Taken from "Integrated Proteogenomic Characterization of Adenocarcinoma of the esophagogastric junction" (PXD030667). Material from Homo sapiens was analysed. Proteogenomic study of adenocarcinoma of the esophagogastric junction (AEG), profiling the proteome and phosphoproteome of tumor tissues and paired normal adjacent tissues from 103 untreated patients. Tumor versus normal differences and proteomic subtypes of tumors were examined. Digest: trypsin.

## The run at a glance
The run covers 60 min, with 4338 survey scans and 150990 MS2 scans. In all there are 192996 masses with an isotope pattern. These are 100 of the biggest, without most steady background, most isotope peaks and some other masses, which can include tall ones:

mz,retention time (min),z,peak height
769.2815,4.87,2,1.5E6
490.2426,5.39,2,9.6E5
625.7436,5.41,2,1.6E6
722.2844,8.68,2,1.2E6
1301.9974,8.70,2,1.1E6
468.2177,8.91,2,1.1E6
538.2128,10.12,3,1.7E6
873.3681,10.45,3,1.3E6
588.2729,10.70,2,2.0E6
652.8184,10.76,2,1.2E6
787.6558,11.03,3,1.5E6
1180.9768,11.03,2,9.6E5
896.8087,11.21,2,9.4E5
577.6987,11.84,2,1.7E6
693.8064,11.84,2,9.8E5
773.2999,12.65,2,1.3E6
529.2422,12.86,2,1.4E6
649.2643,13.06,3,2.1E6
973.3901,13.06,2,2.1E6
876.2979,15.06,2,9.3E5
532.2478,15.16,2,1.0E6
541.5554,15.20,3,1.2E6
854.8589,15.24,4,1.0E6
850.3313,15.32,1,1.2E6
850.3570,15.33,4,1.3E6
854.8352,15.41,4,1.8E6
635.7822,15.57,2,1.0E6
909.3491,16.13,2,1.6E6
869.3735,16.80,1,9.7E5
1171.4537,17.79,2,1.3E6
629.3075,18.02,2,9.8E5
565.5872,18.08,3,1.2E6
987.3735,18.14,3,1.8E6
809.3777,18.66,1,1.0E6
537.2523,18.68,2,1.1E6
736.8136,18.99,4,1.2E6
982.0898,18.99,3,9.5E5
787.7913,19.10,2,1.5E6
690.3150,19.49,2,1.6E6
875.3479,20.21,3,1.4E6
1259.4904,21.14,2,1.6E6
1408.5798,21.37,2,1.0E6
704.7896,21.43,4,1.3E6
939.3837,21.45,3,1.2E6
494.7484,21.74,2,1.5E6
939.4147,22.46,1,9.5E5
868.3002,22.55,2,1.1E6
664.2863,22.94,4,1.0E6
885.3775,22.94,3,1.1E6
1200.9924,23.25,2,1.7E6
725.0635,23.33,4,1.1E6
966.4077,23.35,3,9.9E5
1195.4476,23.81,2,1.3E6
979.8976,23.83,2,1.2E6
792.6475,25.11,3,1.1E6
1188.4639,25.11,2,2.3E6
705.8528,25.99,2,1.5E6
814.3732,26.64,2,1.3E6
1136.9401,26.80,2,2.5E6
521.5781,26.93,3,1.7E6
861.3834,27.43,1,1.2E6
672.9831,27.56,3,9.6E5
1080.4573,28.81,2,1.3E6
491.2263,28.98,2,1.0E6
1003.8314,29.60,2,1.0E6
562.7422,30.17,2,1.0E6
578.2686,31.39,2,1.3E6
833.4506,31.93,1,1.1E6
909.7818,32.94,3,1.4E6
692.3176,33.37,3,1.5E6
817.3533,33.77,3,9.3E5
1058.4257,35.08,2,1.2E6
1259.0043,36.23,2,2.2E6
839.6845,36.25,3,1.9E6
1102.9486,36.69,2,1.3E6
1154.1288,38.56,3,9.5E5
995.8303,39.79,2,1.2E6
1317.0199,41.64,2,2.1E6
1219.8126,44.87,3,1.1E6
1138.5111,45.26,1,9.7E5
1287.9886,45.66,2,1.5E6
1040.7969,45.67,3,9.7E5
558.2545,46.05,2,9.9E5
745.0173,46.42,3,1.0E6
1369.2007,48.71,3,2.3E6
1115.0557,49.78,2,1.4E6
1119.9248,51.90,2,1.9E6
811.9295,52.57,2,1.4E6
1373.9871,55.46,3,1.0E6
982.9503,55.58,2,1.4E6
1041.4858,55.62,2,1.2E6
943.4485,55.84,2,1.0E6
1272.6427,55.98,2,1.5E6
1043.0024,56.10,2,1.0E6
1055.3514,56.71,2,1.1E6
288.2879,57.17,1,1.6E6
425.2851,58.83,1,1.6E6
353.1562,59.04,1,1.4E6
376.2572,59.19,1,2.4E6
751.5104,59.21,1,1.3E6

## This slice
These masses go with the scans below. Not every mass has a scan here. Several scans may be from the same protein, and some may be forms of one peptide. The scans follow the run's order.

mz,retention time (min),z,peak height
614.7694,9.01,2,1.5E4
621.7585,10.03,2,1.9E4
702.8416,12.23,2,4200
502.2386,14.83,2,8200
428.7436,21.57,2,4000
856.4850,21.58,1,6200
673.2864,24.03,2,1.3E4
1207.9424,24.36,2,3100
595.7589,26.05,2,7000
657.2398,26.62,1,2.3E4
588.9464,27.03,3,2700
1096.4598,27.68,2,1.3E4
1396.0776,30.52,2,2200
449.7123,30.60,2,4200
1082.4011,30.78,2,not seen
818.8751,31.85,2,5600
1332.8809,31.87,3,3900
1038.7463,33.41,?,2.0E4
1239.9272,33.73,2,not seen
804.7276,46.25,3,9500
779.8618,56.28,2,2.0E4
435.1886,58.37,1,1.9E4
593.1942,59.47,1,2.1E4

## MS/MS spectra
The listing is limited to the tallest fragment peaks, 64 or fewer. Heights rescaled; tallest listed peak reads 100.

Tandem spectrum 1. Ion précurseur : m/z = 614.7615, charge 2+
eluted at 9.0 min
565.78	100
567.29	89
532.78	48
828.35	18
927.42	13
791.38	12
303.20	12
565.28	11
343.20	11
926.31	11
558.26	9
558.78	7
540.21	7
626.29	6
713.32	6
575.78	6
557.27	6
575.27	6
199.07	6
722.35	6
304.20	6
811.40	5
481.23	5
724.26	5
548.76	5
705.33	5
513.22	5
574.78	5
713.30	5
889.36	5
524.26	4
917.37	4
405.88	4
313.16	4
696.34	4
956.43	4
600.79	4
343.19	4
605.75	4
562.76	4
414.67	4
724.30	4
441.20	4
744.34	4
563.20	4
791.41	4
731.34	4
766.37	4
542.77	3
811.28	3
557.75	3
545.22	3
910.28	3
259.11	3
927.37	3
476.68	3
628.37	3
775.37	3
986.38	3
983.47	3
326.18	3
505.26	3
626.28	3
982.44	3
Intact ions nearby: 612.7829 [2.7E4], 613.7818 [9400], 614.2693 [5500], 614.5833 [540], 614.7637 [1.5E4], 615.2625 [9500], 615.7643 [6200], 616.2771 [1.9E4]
Proposed sequence: REAS[Phospho]AESDVGK, fairly confident
Protein: Protein ITPRID2 (ITPRID2, P28290)
Annotated peaks: 303.20 y3+, 414.67 b8-H3PO4++, 605.75 p-H2O++, 626.28 b6-H3PO4+, 705.33 y7+, 713.32 b7-H3PO4+, 724.26 b6+, 811.28 b7+, 828.35 b8-H3PO4+, 926.31 b8+

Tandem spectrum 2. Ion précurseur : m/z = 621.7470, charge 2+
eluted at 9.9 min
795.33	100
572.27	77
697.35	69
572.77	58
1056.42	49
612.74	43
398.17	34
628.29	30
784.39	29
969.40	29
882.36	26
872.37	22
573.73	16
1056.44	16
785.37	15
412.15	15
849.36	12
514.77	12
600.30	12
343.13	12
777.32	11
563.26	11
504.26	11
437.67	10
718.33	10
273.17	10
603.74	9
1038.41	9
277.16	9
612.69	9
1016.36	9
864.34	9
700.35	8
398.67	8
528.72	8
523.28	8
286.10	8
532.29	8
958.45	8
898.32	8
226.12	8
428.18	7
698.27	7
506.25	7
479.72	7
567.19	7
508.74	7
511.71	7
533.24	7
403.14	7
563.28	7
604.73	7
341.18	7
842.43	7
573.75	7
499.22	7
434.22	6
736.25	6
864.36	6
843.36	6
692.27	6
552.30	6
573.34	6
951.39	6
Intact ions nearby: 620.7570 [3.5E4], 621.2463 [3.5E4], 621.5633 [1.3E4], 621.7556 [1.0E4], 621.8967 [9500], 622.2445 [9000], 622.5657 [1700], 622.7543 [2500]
Proposed sequence: GESSSPS[Phospho]PSAEK, leaning; or GESSSPSPS[Phospho]AEK, doubtful
Protein: Protein ITPRID2 (ITPRID2, P28290)
Annotated peaks, taking the likeliest candidate: 343.13 b4-H2O+, 398.17 y7++, 434.22 y4+, 479.72 y10-H3PO4++, 528.72 y10++, 572.77 p-H3PO4++, 600.30 y6-H3PO4+, 612.74 p-H2O++, 697.35 y7-H3PO4+, 698.27 y6+, 777.32 y7-H2O+, 784.39 y8-H3PO4+, 795.33 y7+, 864.36 y8-H2O+, 882.36 y8+, 951.39 y9-H2O+, 958.45 y10-H3PO4+, 969.40 y9+, 1038.41 y10-H2O+, 1056.42 y10+

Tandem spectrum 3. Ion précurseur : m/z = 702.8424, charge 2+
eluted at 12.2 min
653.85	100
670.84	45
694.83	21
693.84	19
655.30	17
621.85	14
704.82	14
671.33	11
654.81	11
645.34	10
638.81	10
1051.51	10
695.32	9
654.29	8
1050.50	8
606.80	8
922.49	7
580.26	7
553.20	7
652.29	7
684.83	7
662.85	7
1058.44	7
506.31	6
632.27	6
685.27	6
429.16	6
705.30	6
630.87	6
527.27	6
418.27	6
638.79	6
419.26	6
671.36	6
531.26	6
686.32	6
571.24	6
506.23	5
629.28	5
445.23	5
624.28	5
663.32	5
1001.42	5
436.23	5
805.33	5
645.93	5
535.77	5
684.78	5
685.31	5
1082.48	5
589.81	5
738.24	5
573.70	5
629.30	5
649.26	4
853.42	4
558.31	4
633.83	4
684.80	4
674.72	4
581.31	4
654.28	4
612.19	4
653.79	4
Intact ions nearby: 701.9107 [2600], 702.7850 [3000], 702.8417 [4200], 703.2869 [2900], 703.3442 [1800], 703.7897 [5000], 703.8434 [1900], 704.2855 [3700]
Proposed sequence: KKES[Phospho]SSM[Oxidation]LATVK, tentative; or KKESS[Phospho]SM[Oxidation]LATVK, doubtful; or KKESSS[Phospho]M[Oxidation]LATVK, doubtful
Protein: Protein ITPRID2 (ITPRID2, P28290)
Annotated peaks, taking the likeliest candidate: 418.27 y4+, 429.16 b7-NH3++, 445.23 b8-H3PO4++, 531.26 b10-H3PO4++, 571.24 b10-H2O++, 580.26 b10++, 589.81 y11-H3PO4++, 638.81 y11++, 653.85 p-H3PO4++, 670.84 p-CH4SO++, 693.84 p-H2O++, 1001.42 y9-H2O+, 1050.50 y10-H3PO4+

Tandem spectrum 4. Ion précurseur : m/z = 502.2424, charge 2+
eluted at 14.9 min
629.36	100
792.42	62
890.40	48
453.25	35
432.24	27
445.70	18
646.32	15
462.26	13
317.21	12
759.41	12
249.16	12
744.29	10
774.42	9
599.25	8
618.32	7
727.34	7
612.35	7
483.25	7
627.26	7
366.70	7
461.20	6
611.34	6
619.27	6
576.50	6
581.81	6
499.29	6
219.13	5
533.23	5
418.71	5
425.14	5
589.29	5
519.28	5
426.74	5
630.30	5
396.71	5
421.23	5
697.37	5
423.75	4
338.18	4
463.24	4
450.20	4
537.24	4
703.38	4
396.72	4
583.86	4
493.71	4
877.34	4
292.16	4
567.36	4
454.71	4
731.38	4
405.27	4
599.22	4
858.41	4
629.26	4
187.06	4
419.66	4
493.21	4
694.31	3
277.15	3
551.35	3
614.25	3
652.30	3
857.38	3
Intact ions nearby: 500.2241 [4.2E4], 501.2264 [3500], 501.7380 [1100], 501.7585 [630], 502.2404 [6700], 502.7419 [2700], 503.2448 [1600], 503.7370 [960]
Proposed sequence: IYKS[Phospho]DGIK, confident
Protein: ADP/ATP translocase 2 (SLC25A5, P05141)
Annotated peaks: 249.16 a2+, 277.15 b2+, 292.16 int YK, 317.21 y3+, 396.72 y7-H3PO4++, 432.24 y4+, 445.70 y7++, 453.25 p-H3PO4++, 589.29 b5-H3PO4+, 599.25 y5+, 629.36 y6-H3PO4+, 646.32 b6-H3PO4+, 727.34 y6+, 744.29 b6+, 759.41 b7-H3PO4+, 792.42 y7-H3PO4+, 857.38 b7+, 890.40 y7+

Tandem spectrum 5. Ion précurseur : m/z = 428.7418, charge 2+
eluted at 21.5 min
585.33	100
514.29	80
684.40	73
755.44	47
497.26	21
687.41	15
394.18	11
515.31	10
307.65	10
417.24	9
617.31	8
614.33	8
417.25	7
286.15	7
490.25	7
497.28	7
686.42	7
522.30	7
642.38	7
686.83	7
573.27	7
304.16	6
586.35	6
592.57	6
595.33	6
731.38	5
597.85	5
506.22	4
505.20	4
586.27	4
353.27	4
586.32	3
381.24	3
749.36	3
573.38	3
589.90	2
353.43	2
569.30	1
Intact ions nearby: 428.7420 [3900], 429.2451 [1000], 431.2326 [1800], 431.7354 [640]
Proposed sequence: TAVAPIER, fairly confident
Protein: ADP/ATP translocase 2 (SLC25A5, P05141) (or a close relative)
Annotated peaks: 286.15 y2-H2O+, 304.16 y2+, 417.25 y3+, 497.28 y4-NH3+, 514.29 y4+, 585.33 y5+, 684.40 y6+, 755.44 y7+

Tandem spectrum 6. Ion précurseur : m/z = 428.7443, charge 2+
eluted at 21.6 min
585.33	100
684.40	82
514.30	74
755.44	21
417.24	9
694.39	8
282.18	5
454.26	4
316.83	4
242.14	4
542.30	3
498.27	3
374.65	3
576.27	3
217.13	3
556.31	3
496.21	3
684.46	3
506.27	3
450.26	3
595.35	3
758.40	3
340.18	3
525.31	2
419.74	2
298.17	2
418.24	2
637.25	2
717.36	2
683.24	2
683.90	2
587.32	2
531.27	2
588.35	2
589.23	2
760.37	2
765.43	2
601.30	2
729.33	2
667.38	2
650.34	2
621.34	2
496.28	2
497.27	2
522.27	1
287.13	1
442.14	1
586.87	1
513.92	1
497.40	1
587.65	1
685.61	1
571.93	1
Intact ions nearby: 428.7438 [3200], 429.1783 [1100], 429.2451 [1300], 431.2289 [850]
Same precursor as scan 5 and at about the same time. Recurring here: scan 5's y3+, y4+, y5+, y6+ and y7+.
Proposed sequence: TAVAPIER, fairly confident
Protein: ADP/ATP translocase 2 (SLC25A5, P05141) (or a close relative)
Annotated peaks: 282.18 int API, 287.13 y2-NH3+, 340.18 int PIE, 417.24 y3+, 419.74 p-H2O++, 497.27 y4-NH3+, 514.30 y4+, 585.33 y5+, 667.38 y6-NH3+, 684.40 y6+, 755.44 y7+

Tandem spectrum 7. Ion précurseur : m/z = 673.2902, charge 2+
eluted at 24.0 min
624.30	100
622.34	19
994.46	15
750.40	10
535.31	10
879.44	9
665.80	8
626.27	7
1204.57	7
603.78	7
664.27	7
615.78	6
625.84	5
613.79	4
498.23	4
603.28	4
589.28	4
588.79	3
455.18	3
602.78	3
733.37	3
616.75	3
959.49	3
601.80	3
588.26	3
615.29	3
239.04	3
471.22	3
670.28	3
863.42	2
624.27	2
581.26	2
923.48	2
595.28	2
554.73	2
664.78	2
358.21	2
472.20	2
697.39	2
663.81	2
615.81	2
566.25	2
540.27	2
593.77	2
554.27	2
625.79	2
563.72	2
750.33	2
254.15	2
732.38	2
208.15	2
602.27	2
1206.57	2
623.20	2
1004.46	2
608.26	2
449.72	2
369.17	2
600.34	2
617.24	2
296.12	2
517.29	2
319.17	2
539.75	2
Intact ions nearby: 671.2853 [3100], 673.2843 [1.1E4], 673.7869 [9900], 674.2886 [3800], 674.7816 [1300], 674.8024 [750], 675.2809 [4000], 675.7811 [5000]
Proposed sequence: AS[Phospho]LDEQSSSTLK, confident
Protein: Protein ITPRID2 (ITPRID2, P28290)
Annotated peaks: 239.04 b2+, 254.15 b3-H3PO4+, 369.17 b4-H3PO4+, 517.29 y5-H2O+, 535.31 y5+, 554.27 y10++, 588.79 y11-H3PO4++, 622.34 y6+, 624.30 p-H3PO4++, 626.27 b6-H3PO4+, 664.78 p-NH3++, 732.38 y7-H2O+, 733.37 y7-NH3+, 750.40 y7+, 879.44 y8+, 994.46 y9+

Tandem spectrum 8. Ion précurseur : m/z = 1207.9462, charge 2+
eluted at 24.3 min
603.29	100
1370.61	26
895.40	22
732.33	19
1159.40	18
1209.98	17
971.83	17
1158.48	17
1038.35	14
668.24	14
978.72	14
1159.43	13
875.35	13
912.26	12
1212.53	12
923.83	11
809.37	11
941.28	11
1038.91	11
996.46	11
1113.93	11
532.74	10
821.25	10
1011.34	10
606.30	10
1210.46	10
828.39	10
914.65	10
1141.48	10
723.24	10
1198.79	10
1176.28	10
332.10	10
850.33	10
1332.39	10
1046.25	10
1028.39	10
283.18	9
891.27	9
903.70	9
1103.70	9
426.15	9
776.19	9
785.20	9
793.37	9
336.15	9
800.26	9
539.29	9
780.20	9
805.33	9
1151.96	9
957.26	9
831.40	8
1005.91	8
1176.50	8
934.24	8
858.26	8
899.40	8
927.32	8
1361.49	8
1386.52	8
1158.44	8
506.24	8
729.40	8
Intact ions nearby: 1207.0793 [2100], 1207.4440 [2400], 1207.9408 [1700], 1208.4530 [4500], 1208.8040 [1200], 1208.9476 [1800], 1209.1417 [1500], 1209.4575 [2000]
Proposed sequence: EDSC[Carbamidomethyl]SGSDAGS[Phospho]AAGSTYEPSPM[Oxidation]R, doubtful; or EDSC[Carbamidomethyl]SGSDAGSAAGS[Phospho]TYEPSPM[Oxidation]R, doubtful; or EDSC[Carbamidomethyl]SGS[Phospho]DAGSAAGSTYEPSPM[Oxidation]R, doubtful; or EDSC[Carbamidomethyl]S[Phospho]GSDAGSAAGSTYEPSPM[Oxidation]R, doubtful
Protein: HEAT repeat-containing protein 6 (HEATR6, Q6AI08)
Annotated peaks, taking the likeliest candidate: 332.10 b3+, 506.24 y4+, 539.29 y5-CH4SO+, 603.29 y5+, 723.24 b7+, 732.33 y6+, 831.40 y7-CH4SO+, 891.27 b9-H2O+, 895.40 y7+, 996.46 y8+, 1332.39 b14+

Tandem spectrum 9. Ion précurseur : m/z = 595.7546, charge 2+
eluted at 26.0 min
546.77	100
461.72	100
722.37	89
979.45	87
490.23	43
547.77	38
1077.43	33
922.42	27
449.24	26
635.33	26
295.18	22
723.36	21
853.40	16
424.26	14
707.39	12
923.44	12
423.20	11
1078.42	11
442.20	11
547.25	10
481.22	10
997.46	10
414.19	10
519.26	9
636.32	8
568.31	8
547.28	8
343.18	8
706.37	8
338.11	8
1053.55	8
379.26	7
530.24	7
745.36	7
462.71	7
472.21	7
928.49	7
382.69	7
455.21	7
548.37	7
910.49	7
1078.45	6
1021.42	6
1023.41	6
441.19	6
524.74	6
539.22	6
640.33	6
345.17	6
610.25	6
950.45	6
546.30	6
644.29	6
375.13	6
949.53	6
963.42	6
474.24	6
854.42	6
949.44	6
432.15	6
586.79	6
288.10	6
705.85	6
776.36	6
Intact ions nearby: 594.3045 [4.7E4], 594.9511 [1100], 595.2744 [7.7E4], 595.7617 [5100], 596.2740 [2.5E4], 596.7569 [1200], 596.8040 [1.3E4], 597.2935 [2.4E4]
Proposed sequence: IGS[Phospho]MSSVTSNK, confident
Protein: Protein ITPRID2 (ITPRID2, P28290)
Annotated peaks: 338.11 b3+, 449.24 y4+, 461.72 y9-H3PO4++, 490.23 y10-H3PO4++, 539.22 y10++, 546.77 p-H3PO4++, 635.33 y6+, 722.37 y7+, 745.36 b8-H3PO4+, 853.40 y8+, 922.42 y9-H3PO4+, 979.45 y10-H3PO4+, 1077.43 y10+

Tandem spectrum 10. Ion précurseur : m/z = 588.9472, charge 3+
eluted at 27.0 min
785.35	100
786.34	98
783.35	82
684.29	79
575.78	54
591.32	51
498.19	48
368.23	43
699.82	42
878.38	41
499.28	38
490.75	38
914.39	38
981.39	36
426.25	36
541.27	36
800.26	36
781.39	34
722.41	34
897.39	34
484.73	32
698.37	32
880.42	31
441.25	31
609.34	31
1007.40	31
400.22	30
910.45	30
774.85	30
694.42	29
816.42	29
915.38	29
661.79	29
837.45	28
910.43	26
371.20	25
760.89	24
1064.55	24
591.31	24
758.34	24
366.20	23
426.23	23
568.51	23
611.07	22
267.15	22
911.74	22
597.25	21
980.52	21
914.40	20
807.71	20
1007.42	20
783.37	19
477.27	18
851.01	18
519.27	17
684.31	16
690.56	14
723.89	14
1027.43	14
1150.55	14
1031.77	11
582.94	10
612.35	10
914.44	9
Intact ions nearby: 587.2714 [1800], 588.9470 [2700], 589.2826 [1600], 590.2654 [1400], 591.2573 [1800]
Proposed sequence: KAPAGPSLEETSVSS[Phospho]PK, fairly confident; or KAPAGPSLEETSVS[Phospho]SPK, doubtful
Protein: HEAT repeat-containing protein 6 (HEATR6, Q6AI08)
Annotated peaks, taking the likeliest candidate: 368.23 b4+, 400.22 y4-H3PO4+, 426.23 b9++, 490.75 b10++, 498.19 y4+, 499.28 y5-H3PO4+, 541.27 b11++, 575.78 b12-H2O++, 582.94 p-H2O+++, 591.32 b7-H2O+, 597.25 y5+, 609.34 b7+, 661.79 y12-H2O++, 684.29 y6+, 694.42 a8+, 722.41 b8+, 760.89 b16-H3PO4++, 774.85 y15-NH3++, 783.37 y15++, 785.35 y7+, 816.42 y8-H3PO4+, 914.39 y8+, 980.52 b10+, 1150.55 b12-H2O+

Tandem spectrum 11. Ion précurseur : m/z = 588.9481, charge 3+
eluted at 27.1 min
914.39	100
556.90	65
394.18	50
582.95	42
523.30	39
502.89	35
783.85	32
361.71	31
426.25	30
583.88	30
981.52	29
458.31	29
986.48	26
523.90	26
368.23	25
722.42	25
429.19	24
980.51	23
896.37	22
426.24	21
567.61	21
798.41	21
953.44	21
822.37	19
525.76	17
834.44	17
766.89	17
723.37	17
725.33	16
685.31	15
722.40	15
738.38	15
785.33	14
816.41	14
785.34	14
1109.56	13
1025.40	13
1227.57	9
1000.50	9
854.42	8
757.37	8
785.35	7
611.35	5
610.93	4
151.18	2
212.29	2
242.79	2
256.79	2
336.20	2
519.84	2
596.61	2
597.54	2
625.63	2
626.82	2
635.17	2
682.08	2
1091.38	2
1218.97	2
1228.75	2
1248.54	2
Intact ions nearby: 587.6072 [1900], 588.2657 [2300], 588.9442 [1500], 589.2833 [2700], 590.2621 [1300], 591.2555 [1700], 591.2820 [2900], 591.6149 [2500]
The same precursor as scan 10 and at about the same time. Recurring here: scan 10's b4+, b8+, b10+, y7+ and y8+.
Proposed sequence: KAPAGPSLEETSVSS[Phospho]PK, tentative; or KAPAGPSLEETSVS[Phospho]SPK, doubtful; or KAPAGPSLEETS[Phospho]VSSPK, doubtful
Protein: HEAT repeat-containing protein 6 (HEATR6, Q6AI08)
Annotated peaks, taking the likeliest candidate: 361.71 b8++, 368.23 b4+, 426.24 b9++, 582.95 p-H2O+++, 722.42 b8+, 785.34 y7+, 816.41 y8-H3PO4+, 834.44 b9-NH3+, 896.37 y8-H2O+, 914.39 y8+, 980.51 b10+, 1025.40 y9-H2O+

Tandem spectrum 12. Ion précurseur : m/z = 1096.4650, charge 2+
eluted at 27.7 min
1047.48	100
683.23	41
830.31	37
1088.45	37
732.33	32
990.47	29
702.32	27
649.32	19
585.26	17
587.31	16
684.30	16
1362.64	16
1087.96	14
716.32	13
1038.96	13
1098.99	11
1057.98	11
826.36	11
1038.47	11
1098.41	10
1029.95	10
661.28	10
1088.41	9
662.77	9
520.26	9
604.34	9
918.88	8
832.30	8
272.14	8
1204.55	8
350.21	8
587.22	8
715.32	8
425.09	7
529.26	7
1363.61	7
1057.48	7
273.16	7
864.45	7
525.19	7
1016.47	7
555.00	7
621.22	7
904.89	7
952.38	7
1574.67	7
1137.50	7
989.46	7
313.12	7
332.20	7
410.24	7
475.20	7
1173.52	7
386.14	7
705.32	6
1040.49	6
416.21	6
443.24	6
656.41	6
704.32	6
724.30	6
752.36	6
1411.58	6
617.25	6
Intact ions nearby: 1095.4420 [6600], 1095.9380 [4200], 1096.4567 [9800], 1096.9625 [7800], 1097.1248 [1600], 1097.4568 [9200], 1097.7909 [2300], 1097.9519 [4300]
Proposed sequence: KSGS[Phospho]QDFPQC[Carbamidomethyl]NTIENTGTK, leaning; or KS[Phospho]GSQDFPQC[Carbamidomethyl]NTIENTGTK, doubtful
Protein: Protein ITPRID2 (ITPRID2, P28290)
Annotated peaks, taking the likeliest candidate: 273.16 b3+, 585.26 b6-H3PO4+, 649.32 y6+, 683.23 b6+, 732.33 b7-H3PO4+, 830.31 b7+, 1047.48 p-H3PO4++, 1087.96 p-NH3++, 1137.50 y10+, 1362.64 y12+, 1574.67 b14-H3PO4+

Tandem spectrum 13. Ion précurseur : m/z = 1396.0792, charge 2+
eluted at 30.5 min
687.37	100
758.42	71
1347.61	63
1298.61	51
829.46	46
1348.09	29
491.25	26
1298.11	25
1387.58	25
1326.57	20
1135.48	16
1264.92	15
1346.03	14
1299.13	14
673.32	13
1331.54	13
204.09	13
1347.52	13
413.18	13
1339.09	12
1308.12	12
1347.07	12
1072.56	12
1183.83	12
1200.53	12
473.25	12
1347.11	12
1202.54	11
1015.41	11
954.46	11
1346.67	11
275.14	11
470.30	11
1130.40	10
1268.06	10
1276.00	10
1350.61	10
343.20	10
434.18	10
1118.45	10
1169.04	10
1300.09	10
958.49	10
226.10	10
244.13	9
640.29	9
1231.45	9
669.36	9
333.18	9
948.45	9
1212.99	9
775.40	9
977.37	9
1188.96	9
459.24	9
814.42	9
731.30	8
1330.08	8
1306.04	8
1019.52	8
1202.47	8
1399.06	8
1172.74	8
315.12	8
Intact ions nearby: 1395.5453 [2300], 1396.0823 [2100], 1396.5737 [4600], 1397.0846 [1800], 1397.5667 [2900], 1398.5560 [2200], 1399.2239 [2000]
Proposed sequence: IQQGEEEEKES[Phospho]S[Phospho]GEIEAAPVTGTGR, fairly confident
Protein: HEAT repeat-containing protein 6 (HEATR6, Q6AI08)
Annotated peaks: 333.18 y3+, 473.25 y5-H2O+, 491.25 y5+, 669.36 y7-H2O+, 687.37 y7+, 758.42 y8+, 829.46 y9+, 958.49 y10+, 1118.45 y20++, 1200.53 b10+, 1202.47 y22-H2O++, 1347.11 p-H3PO4++, 1387.58 p-NH3++

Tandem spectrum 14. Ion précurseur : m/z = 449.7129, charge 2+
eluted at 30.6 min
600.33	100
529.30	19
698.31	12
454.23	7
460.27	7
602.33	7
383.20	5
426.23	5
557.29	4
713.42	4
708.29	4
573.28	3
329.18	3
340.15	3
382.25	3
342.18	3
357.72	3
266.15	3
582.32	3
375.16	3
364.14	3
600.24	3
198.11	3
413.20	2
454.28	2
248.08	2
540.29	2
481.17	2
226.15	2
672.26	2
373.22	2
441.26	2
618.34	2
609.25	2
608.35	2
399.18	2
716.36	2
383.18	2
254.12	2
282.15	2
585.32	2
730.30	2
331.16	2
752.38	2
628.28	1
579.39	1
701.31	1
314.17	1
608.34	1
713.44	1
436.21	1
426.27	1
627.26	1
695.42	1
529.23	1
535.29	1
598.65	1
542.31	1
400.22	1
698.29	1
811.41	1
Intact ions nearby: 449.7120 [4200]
Proposed sequence: SLAS[Phospho]IEAK, leaning
Protein: Protein ITPRID2 (ITPRID2, P28290), if the peptide is right
Annotated peaks: 314.17 int IEA, 329.18 y3-H2O+, 460.27 y4+, 481.17 int AS[Phospho]IE, 529.30 y5-H3PO4+, 600.33 y6-H3PO4+, 609.25 y5-H2O+, 698.31 y6+, 713.42 y7-H3PO4+, 811.41 y7+

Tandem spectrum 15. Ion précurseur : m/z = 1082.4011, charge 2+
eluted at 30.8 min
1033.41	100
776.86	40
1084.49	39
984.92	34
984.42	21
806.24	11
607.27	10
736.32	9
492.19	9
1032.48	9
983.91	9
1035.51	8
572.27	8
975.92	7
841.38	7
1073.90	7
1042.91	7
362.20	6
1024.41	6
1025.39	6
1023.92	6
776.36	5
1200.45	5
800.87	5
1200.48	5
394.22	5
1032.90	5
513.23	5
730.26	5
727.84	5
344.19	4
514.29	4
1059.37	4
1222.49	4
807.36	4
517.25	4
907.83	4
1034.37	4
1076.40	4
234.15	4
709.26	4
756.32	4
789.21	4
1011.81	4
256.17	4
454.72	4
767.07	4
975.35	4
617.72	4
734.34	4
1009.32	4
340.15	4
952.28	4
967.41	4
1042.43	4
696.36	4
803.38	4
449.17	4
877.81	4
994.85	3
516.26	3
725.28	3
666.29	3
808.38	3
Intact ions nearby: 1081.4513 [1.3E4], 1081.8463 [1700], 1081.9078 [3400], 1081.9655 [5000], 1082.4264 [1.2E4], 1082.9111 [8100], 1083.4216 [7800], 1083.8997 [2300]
Proposed sequence: RVS[Phospho]S[Phospho]SESDFSDAEGGMQSK, tentative; or RVSS[Phospho]S[Phospho]ESDFSDAEGGMQSK, doubtful; or RVS[Phospho]SS[Phospho]ESDFSDAEGGMQSK, doubtful
Protein: HEAT repeat-containing protein 6 (HEATR6, Q6AI08), if the peptide is right
Annotated peaks, taking the likeliest candidate: 234.15 y2+, 256.17 b2+, 344.19 y3-H2O+, 362.20 y3+, 492.19 b4-H3PO4+, 607.27 y6+, 730.26 b13-H3PO4++, 736.32 y7+, 789.21 b6-NH3+, 806.24 b6+, 807.36 y8+, 1033.41 p-H3PO4++

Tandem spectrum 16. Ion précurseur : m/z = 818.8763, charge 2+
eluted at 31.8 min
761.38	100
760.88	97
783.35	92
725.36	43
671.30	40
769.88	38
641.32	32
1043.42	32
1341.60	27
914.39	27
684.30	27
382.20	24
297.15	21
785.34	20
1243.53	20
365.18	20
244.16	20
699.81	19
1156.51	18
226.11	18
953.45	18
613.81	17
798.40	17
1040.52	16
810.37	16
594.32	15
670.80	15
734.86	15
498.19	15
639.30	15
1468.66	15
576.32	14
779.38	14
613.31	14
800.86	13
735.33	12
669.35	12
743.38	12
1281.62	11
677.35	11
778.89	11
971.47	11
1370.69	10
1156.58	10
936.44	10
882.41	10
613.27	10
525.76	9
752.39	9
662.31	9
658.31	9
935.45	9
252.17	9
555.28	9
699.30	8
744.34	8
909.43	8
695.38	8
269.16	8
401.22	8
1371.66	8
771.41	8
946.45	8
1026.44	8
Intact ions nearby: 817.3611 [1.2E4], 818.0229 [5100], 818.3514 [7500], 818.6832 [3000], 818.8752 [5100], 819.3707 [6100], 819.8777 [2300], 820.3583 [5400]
Compared with scan 10, this peptide measures about 128.08 Da lighter. Shared peaks include scan 10's y4+, y6+, y7+, y8+ and y15++. Shifted by that mass: that scan's b8+ to 594.32 (b7+ here).
Proposed sequence: APAGPSLEETSVSS[Phospho]PK, leaning; or APAGPSLEETSVS[Phospho]SPK, doubtful
Protein: HEAT repeat-containing protein 6 (HEATR6, Q6AI08)
Annotated peaks, taking the likeliest candidate: 244.16 y2+, 269.16 a4+, 297.15 b4+, 498.19 y4+, 576.32 b7-H2O+, 594.32 b7+, 613.27 y11-H2O++, 670.80 y12++, 684.30 y6+, 699.30 y13++, 769.88 p-H3PO4++, 783.35 y15++, 785.34 y7+, 810.37 p-NH3++, 914.39 y8+, 935.45 b10-H2O+, 936.44 b10-H2O+ isotope, 953.45 b10+, 1043.42 y9+, 1156.51 y10+, 1243.53 y11+, 1370.69 y14-H3PO4+, 1468.66 y14+

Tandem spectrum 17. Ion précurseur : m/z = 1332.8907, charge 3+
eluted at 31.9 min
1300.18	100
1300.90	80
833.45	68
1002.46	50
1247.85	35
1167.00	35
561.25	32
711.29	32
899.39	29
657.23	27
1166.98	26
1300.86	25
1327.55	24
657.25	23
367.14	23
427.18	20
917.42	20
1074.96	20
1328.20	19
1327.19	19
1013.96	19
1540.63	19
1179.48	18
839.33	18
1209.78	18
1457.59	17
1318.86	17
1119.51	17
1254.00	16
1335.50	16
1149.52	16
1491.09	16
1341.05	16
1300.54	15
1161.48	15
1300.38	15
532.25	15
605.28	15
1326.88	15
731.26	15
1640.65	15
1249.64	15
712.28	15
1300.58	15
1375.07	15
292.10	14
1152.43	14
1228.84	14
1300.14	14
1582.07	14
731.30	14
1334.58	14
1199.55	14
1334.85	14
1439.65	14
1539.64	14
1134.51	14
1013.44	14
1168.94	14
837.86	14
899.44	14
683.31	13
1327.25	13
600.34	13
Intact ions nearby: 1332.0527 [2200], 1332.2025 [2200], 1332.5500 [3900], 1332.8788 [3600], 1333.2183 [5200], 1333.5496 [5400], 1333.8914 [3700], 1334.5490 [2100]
Proposed sequence: EEVSGSSAAVTENADSDRISDEANS[Phospho]NFNQGTENEQSK, doubtful; or EEVSGSSAAVTENADS[Phospho]DRISDEANSNFNQGTENEQSK, doubtful; or EEVSGSSAAVTENADSDRIS[Phospho]DEANSNFNQGTENEQSK, doubtful
Protein: Protein ITPRID2 (ITPRID2, P28290), if the peptide is right
Annotated peaks, taking the likeliest candidate: 427.18 b4-H2O+, 605.28 y5+, 917.42 b10+, 1002.46 y9-H2O+, 1134.51 y10+, 1326.88 p-H2O+++, 1327.19 p-NH3+++, 1540.63 y27++

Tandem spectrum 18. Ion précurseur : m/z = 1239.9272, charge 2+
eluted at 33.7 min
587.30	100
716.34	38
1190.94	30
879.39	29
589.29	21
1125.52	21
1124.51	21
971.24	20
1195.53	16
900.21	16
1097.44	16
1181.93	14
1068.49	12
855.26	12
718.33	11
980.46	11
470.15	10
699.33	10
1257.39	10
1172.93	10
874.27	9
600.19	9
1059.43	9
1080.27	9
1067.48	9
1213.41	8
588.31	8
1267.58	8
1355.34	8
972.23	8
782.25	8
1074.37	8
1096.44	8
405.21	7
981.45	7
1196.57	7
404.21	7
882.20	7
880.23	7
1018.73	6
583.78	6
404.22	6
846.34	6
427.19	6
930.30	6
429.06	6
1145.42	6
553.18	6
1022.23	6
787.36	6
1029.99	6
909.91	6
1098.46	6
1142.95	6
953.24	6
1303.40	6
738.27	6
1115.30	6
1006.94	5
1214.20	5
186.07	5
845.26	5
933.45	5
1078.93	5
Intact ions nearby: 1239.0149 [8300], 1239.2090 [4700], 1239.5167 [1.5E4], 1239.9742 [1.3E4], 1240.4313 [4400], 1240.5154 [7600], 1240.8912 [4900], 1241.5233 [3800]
Proposed sequence: EDSC[Carbamidomethyl]S[Phospho]GS[Phospho]DAGSAAGSTYEPSPMR, doubtful; or EDSC[Carbamidomethyl]S[Phospho]GSDAGS[Phospho]AAGSTYEPSPMR, doubtful; or EDSC[Carbamidomethyl]SGS[Phospho]DAGS[Phospho]AAGSTYEPSPMR, doubtful; or EDS[Phospho]C[Carbamidomethyl]SGS[Phospho]DAGSAAGSTYEPSPMR, doubtful
Protein: HEAT repeat-containing protein 6 (HEATR6, Q6AI08)
Annotated peaks, taking the likeliest candidate: 587.30 y5+, 716.34 y6+, 879.39 y7+, 900.21 b8-H3PO4+, 971.24 b9-H3PO4+, 980.46 y8+, 1067.48 y9+, 1074.37 y20++, 1115.30 b11-H3PO4+, 1124.51 y10+, 1125.52 y10+ isotope, 1190.94 p-H3PO4++, 1195.53 y11+, 1257.39 b13-H3PO4+, 1355.34 b13+

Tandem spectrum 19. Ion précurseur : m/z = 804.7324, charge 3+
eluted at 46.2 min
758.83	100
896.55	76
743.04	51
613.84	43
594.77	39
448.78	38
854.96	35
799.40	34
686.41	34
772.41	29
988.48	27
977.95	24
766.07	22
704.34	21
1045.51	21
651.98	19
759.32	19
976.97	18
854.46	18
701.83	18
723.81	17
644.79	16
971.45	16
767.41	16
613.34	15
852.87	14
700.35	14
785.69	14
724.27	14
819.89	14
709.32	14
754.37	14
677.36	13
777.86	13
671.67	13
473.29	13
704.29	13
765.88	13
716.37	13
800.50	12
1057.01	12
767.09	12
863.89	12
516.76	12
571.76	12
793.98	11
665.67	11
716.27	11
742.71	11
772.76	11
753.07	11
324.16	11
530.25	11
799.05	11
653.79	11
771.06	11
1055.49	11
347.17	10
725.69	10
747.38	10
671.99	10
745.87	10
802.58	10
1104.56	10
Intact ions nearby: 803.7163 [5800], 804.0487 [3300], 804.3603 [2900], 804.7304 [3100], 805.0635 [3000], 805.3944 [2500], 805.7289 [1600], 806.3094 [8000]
Proposed sequence: SVHIS[Phospho]TPEKEPC[Carbamidomethyl]APLTIPSIR, tentative; or SVHIST[Phospho]PEKEPC[Carbamidomethyl]APLTIPSIR, doubtful; or S[Phospho]VHISTPEKEPC[Carbamidomethyl]APLTIPSIR, doubtful
Protein: Protein ITPRID2 (ITPRID2, P28290)
Annotated peaks, taking the likeliest candidate: 448.78 y8++, 530.25 b9++, 594.77 b10++, 677.36 y12++, 686.41 y6+, 758.83 b13++, 799.05 p-NH3+++, 854.46 y15++, 863.89 b15++, 896.55 y8+, 988.48 y17++, 1104.56 y19-H2O++

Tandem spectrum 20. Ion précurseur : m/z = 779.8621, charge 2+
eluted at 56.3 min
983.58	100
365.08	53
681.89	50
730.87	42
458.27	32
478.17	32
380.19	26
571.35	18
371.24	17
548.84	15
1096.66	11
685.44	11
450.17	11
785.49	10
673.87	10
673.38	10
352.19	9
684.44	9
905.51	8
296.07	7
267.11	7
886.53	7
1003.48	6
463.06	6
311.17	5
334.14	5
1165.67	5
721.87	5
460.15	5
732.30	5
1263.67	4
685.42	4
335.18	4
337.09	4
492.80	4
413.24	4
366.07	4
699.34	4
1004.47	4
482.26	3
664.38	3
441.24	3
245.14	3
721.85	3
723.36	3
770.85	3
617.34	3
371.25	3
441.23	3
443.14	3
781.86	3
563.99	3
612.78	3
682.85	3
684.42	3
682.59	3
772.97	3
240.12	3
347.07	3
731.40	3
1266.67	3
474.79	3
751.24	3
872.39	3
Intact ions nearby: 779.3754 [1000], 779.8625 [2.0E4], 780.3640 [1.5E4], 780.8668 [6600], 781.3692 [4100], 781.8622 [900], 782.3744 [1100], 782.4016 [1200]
Proposed sequence: S[Phospho]QS[Phospho]LPTTLLSPVR, confident
Protein: Protein ITPRID2 (ITPRID2, P28290)
Annotated peaks: 296.07 b2+, 365.08 b3-H3PO4+, 371.24 y3+, 413.24 int LPTT, 441.24 y4-NH3+, 458.27 y4+, 463.06 b3+, 478.17 b4-H3PO4+, 548.84 y10++, 571.35 y5+, 684.44 y6+, 730.87 p-H3PO4++, 785.49 y7+, 886.53 y8+, 983.58 y9+, 1003.48 b9-H3PO4+, 1096.66 y10+, 1263.67 y11+

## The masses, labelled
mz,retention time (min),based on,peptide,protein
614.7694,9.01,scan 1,REAS[Phospho]AESDVGK,ITPRID2
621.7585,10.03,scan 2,GESSSPS[Phospho]PSAEK (site uncertain),ITPRID2
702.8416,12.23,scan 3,KKES[Phospho]SSM[Oxidation]LATVK (site uncertain),ITPRID2
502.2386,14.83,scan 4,IYKS[Phospho]DGIK,SLC25A5
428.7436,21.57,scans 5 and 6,TAVAPIER,SLC25A5 (or a close relative)
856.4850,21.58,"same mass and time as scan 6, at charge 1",TAVAPIER,SLC25A5 (or a close relative)
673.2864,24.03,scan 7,AS[Phospho]LDEQSSSTLK,ITPRID2
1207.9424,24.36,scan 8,EDSC[Carbamidomethyl]SGSDAGS[Phospho]AAGSTYEPSPM[Oxidation]R (site uncertain),HEATR6
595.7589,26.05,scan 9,IGS[Phospho]MSSVTSNK,ITPRID2
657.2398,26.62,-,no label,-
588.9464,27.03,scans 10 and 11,KAPAGPSLEETSVSS[Phospho]PK (site uncertain),HEATR6
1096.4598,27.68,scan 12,KSGS[Phospho]QDFPQC[Carbamidomethyl]NTIENTGTK (site uncertain),ITPRID2
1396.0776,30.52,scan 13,IQQGEEEEKES[Phospho]S[Phospho]GEIEAAPVTGTGR,HEATR6
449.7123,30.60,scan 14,SLAS[Phospho]IEAK (uncertain),"ITPRID2, if the peptide is right"
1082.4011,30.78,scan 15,RVS[Phospho]S[Phospho]SESDFSDAEGGMQSK (uncertain),"HEATR6, if the peptide is right"
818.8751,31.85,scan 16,APAGPSLEETSVSS[Phospho]PK (site uncertain),HEATR6
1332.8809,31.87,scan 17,EEVSGSSAAVTENADSDRISDEANS[Phospho]NFNQGTENEQSK (only a guess),"ITPRID2, if the peptide is right"
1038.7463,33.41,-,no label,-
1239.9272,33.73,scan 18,EDSC[Carbamidomethyl]S[Phospho]GS[Phospho]DAGSAAGSTYEPSPMR (site uncertain),HEATR6
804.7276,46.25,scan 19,SVHIS[Phospho]TPEKEPC[Carbamidomethyl]APLTIPSIR (site uncertain),ITPRID2
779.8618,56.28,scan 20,S[Phospho]QS[Phospho]LPTTLLSPVR,ITPRID2
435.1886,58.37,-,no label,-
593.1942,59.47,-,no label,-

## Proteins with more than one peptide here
- Scans 1, 2, 3, 7, 9, 12, 19 and 20: 8 peptides of Protein ITPRID2 (ITPRID2, P28290). These scans cover residues 91-102, 268-278, 312-323, 349-360, 437-457, 590-608, 638-648 and 737-749 of its 1259 residues. Scans 14 and 17 may belong here too.
- Scans 4, 5 and 6: 2 peptides of ADP/ATP translocase 2 (SLC25A5, P05141). These scans cover residues 24-31 and 164-171 of its 298 residues. 1 of the peptides could also come from a close relative.
- Scans 8, 10, 11, 13, 16 and 18: 4 peptides of HEAT repeat-containing protein 6 (HEATR6, Q6AI08). These scans cover residues 326-350, 629-645 and 666-688 of its 1181 residues. Scan 15 may belong here too.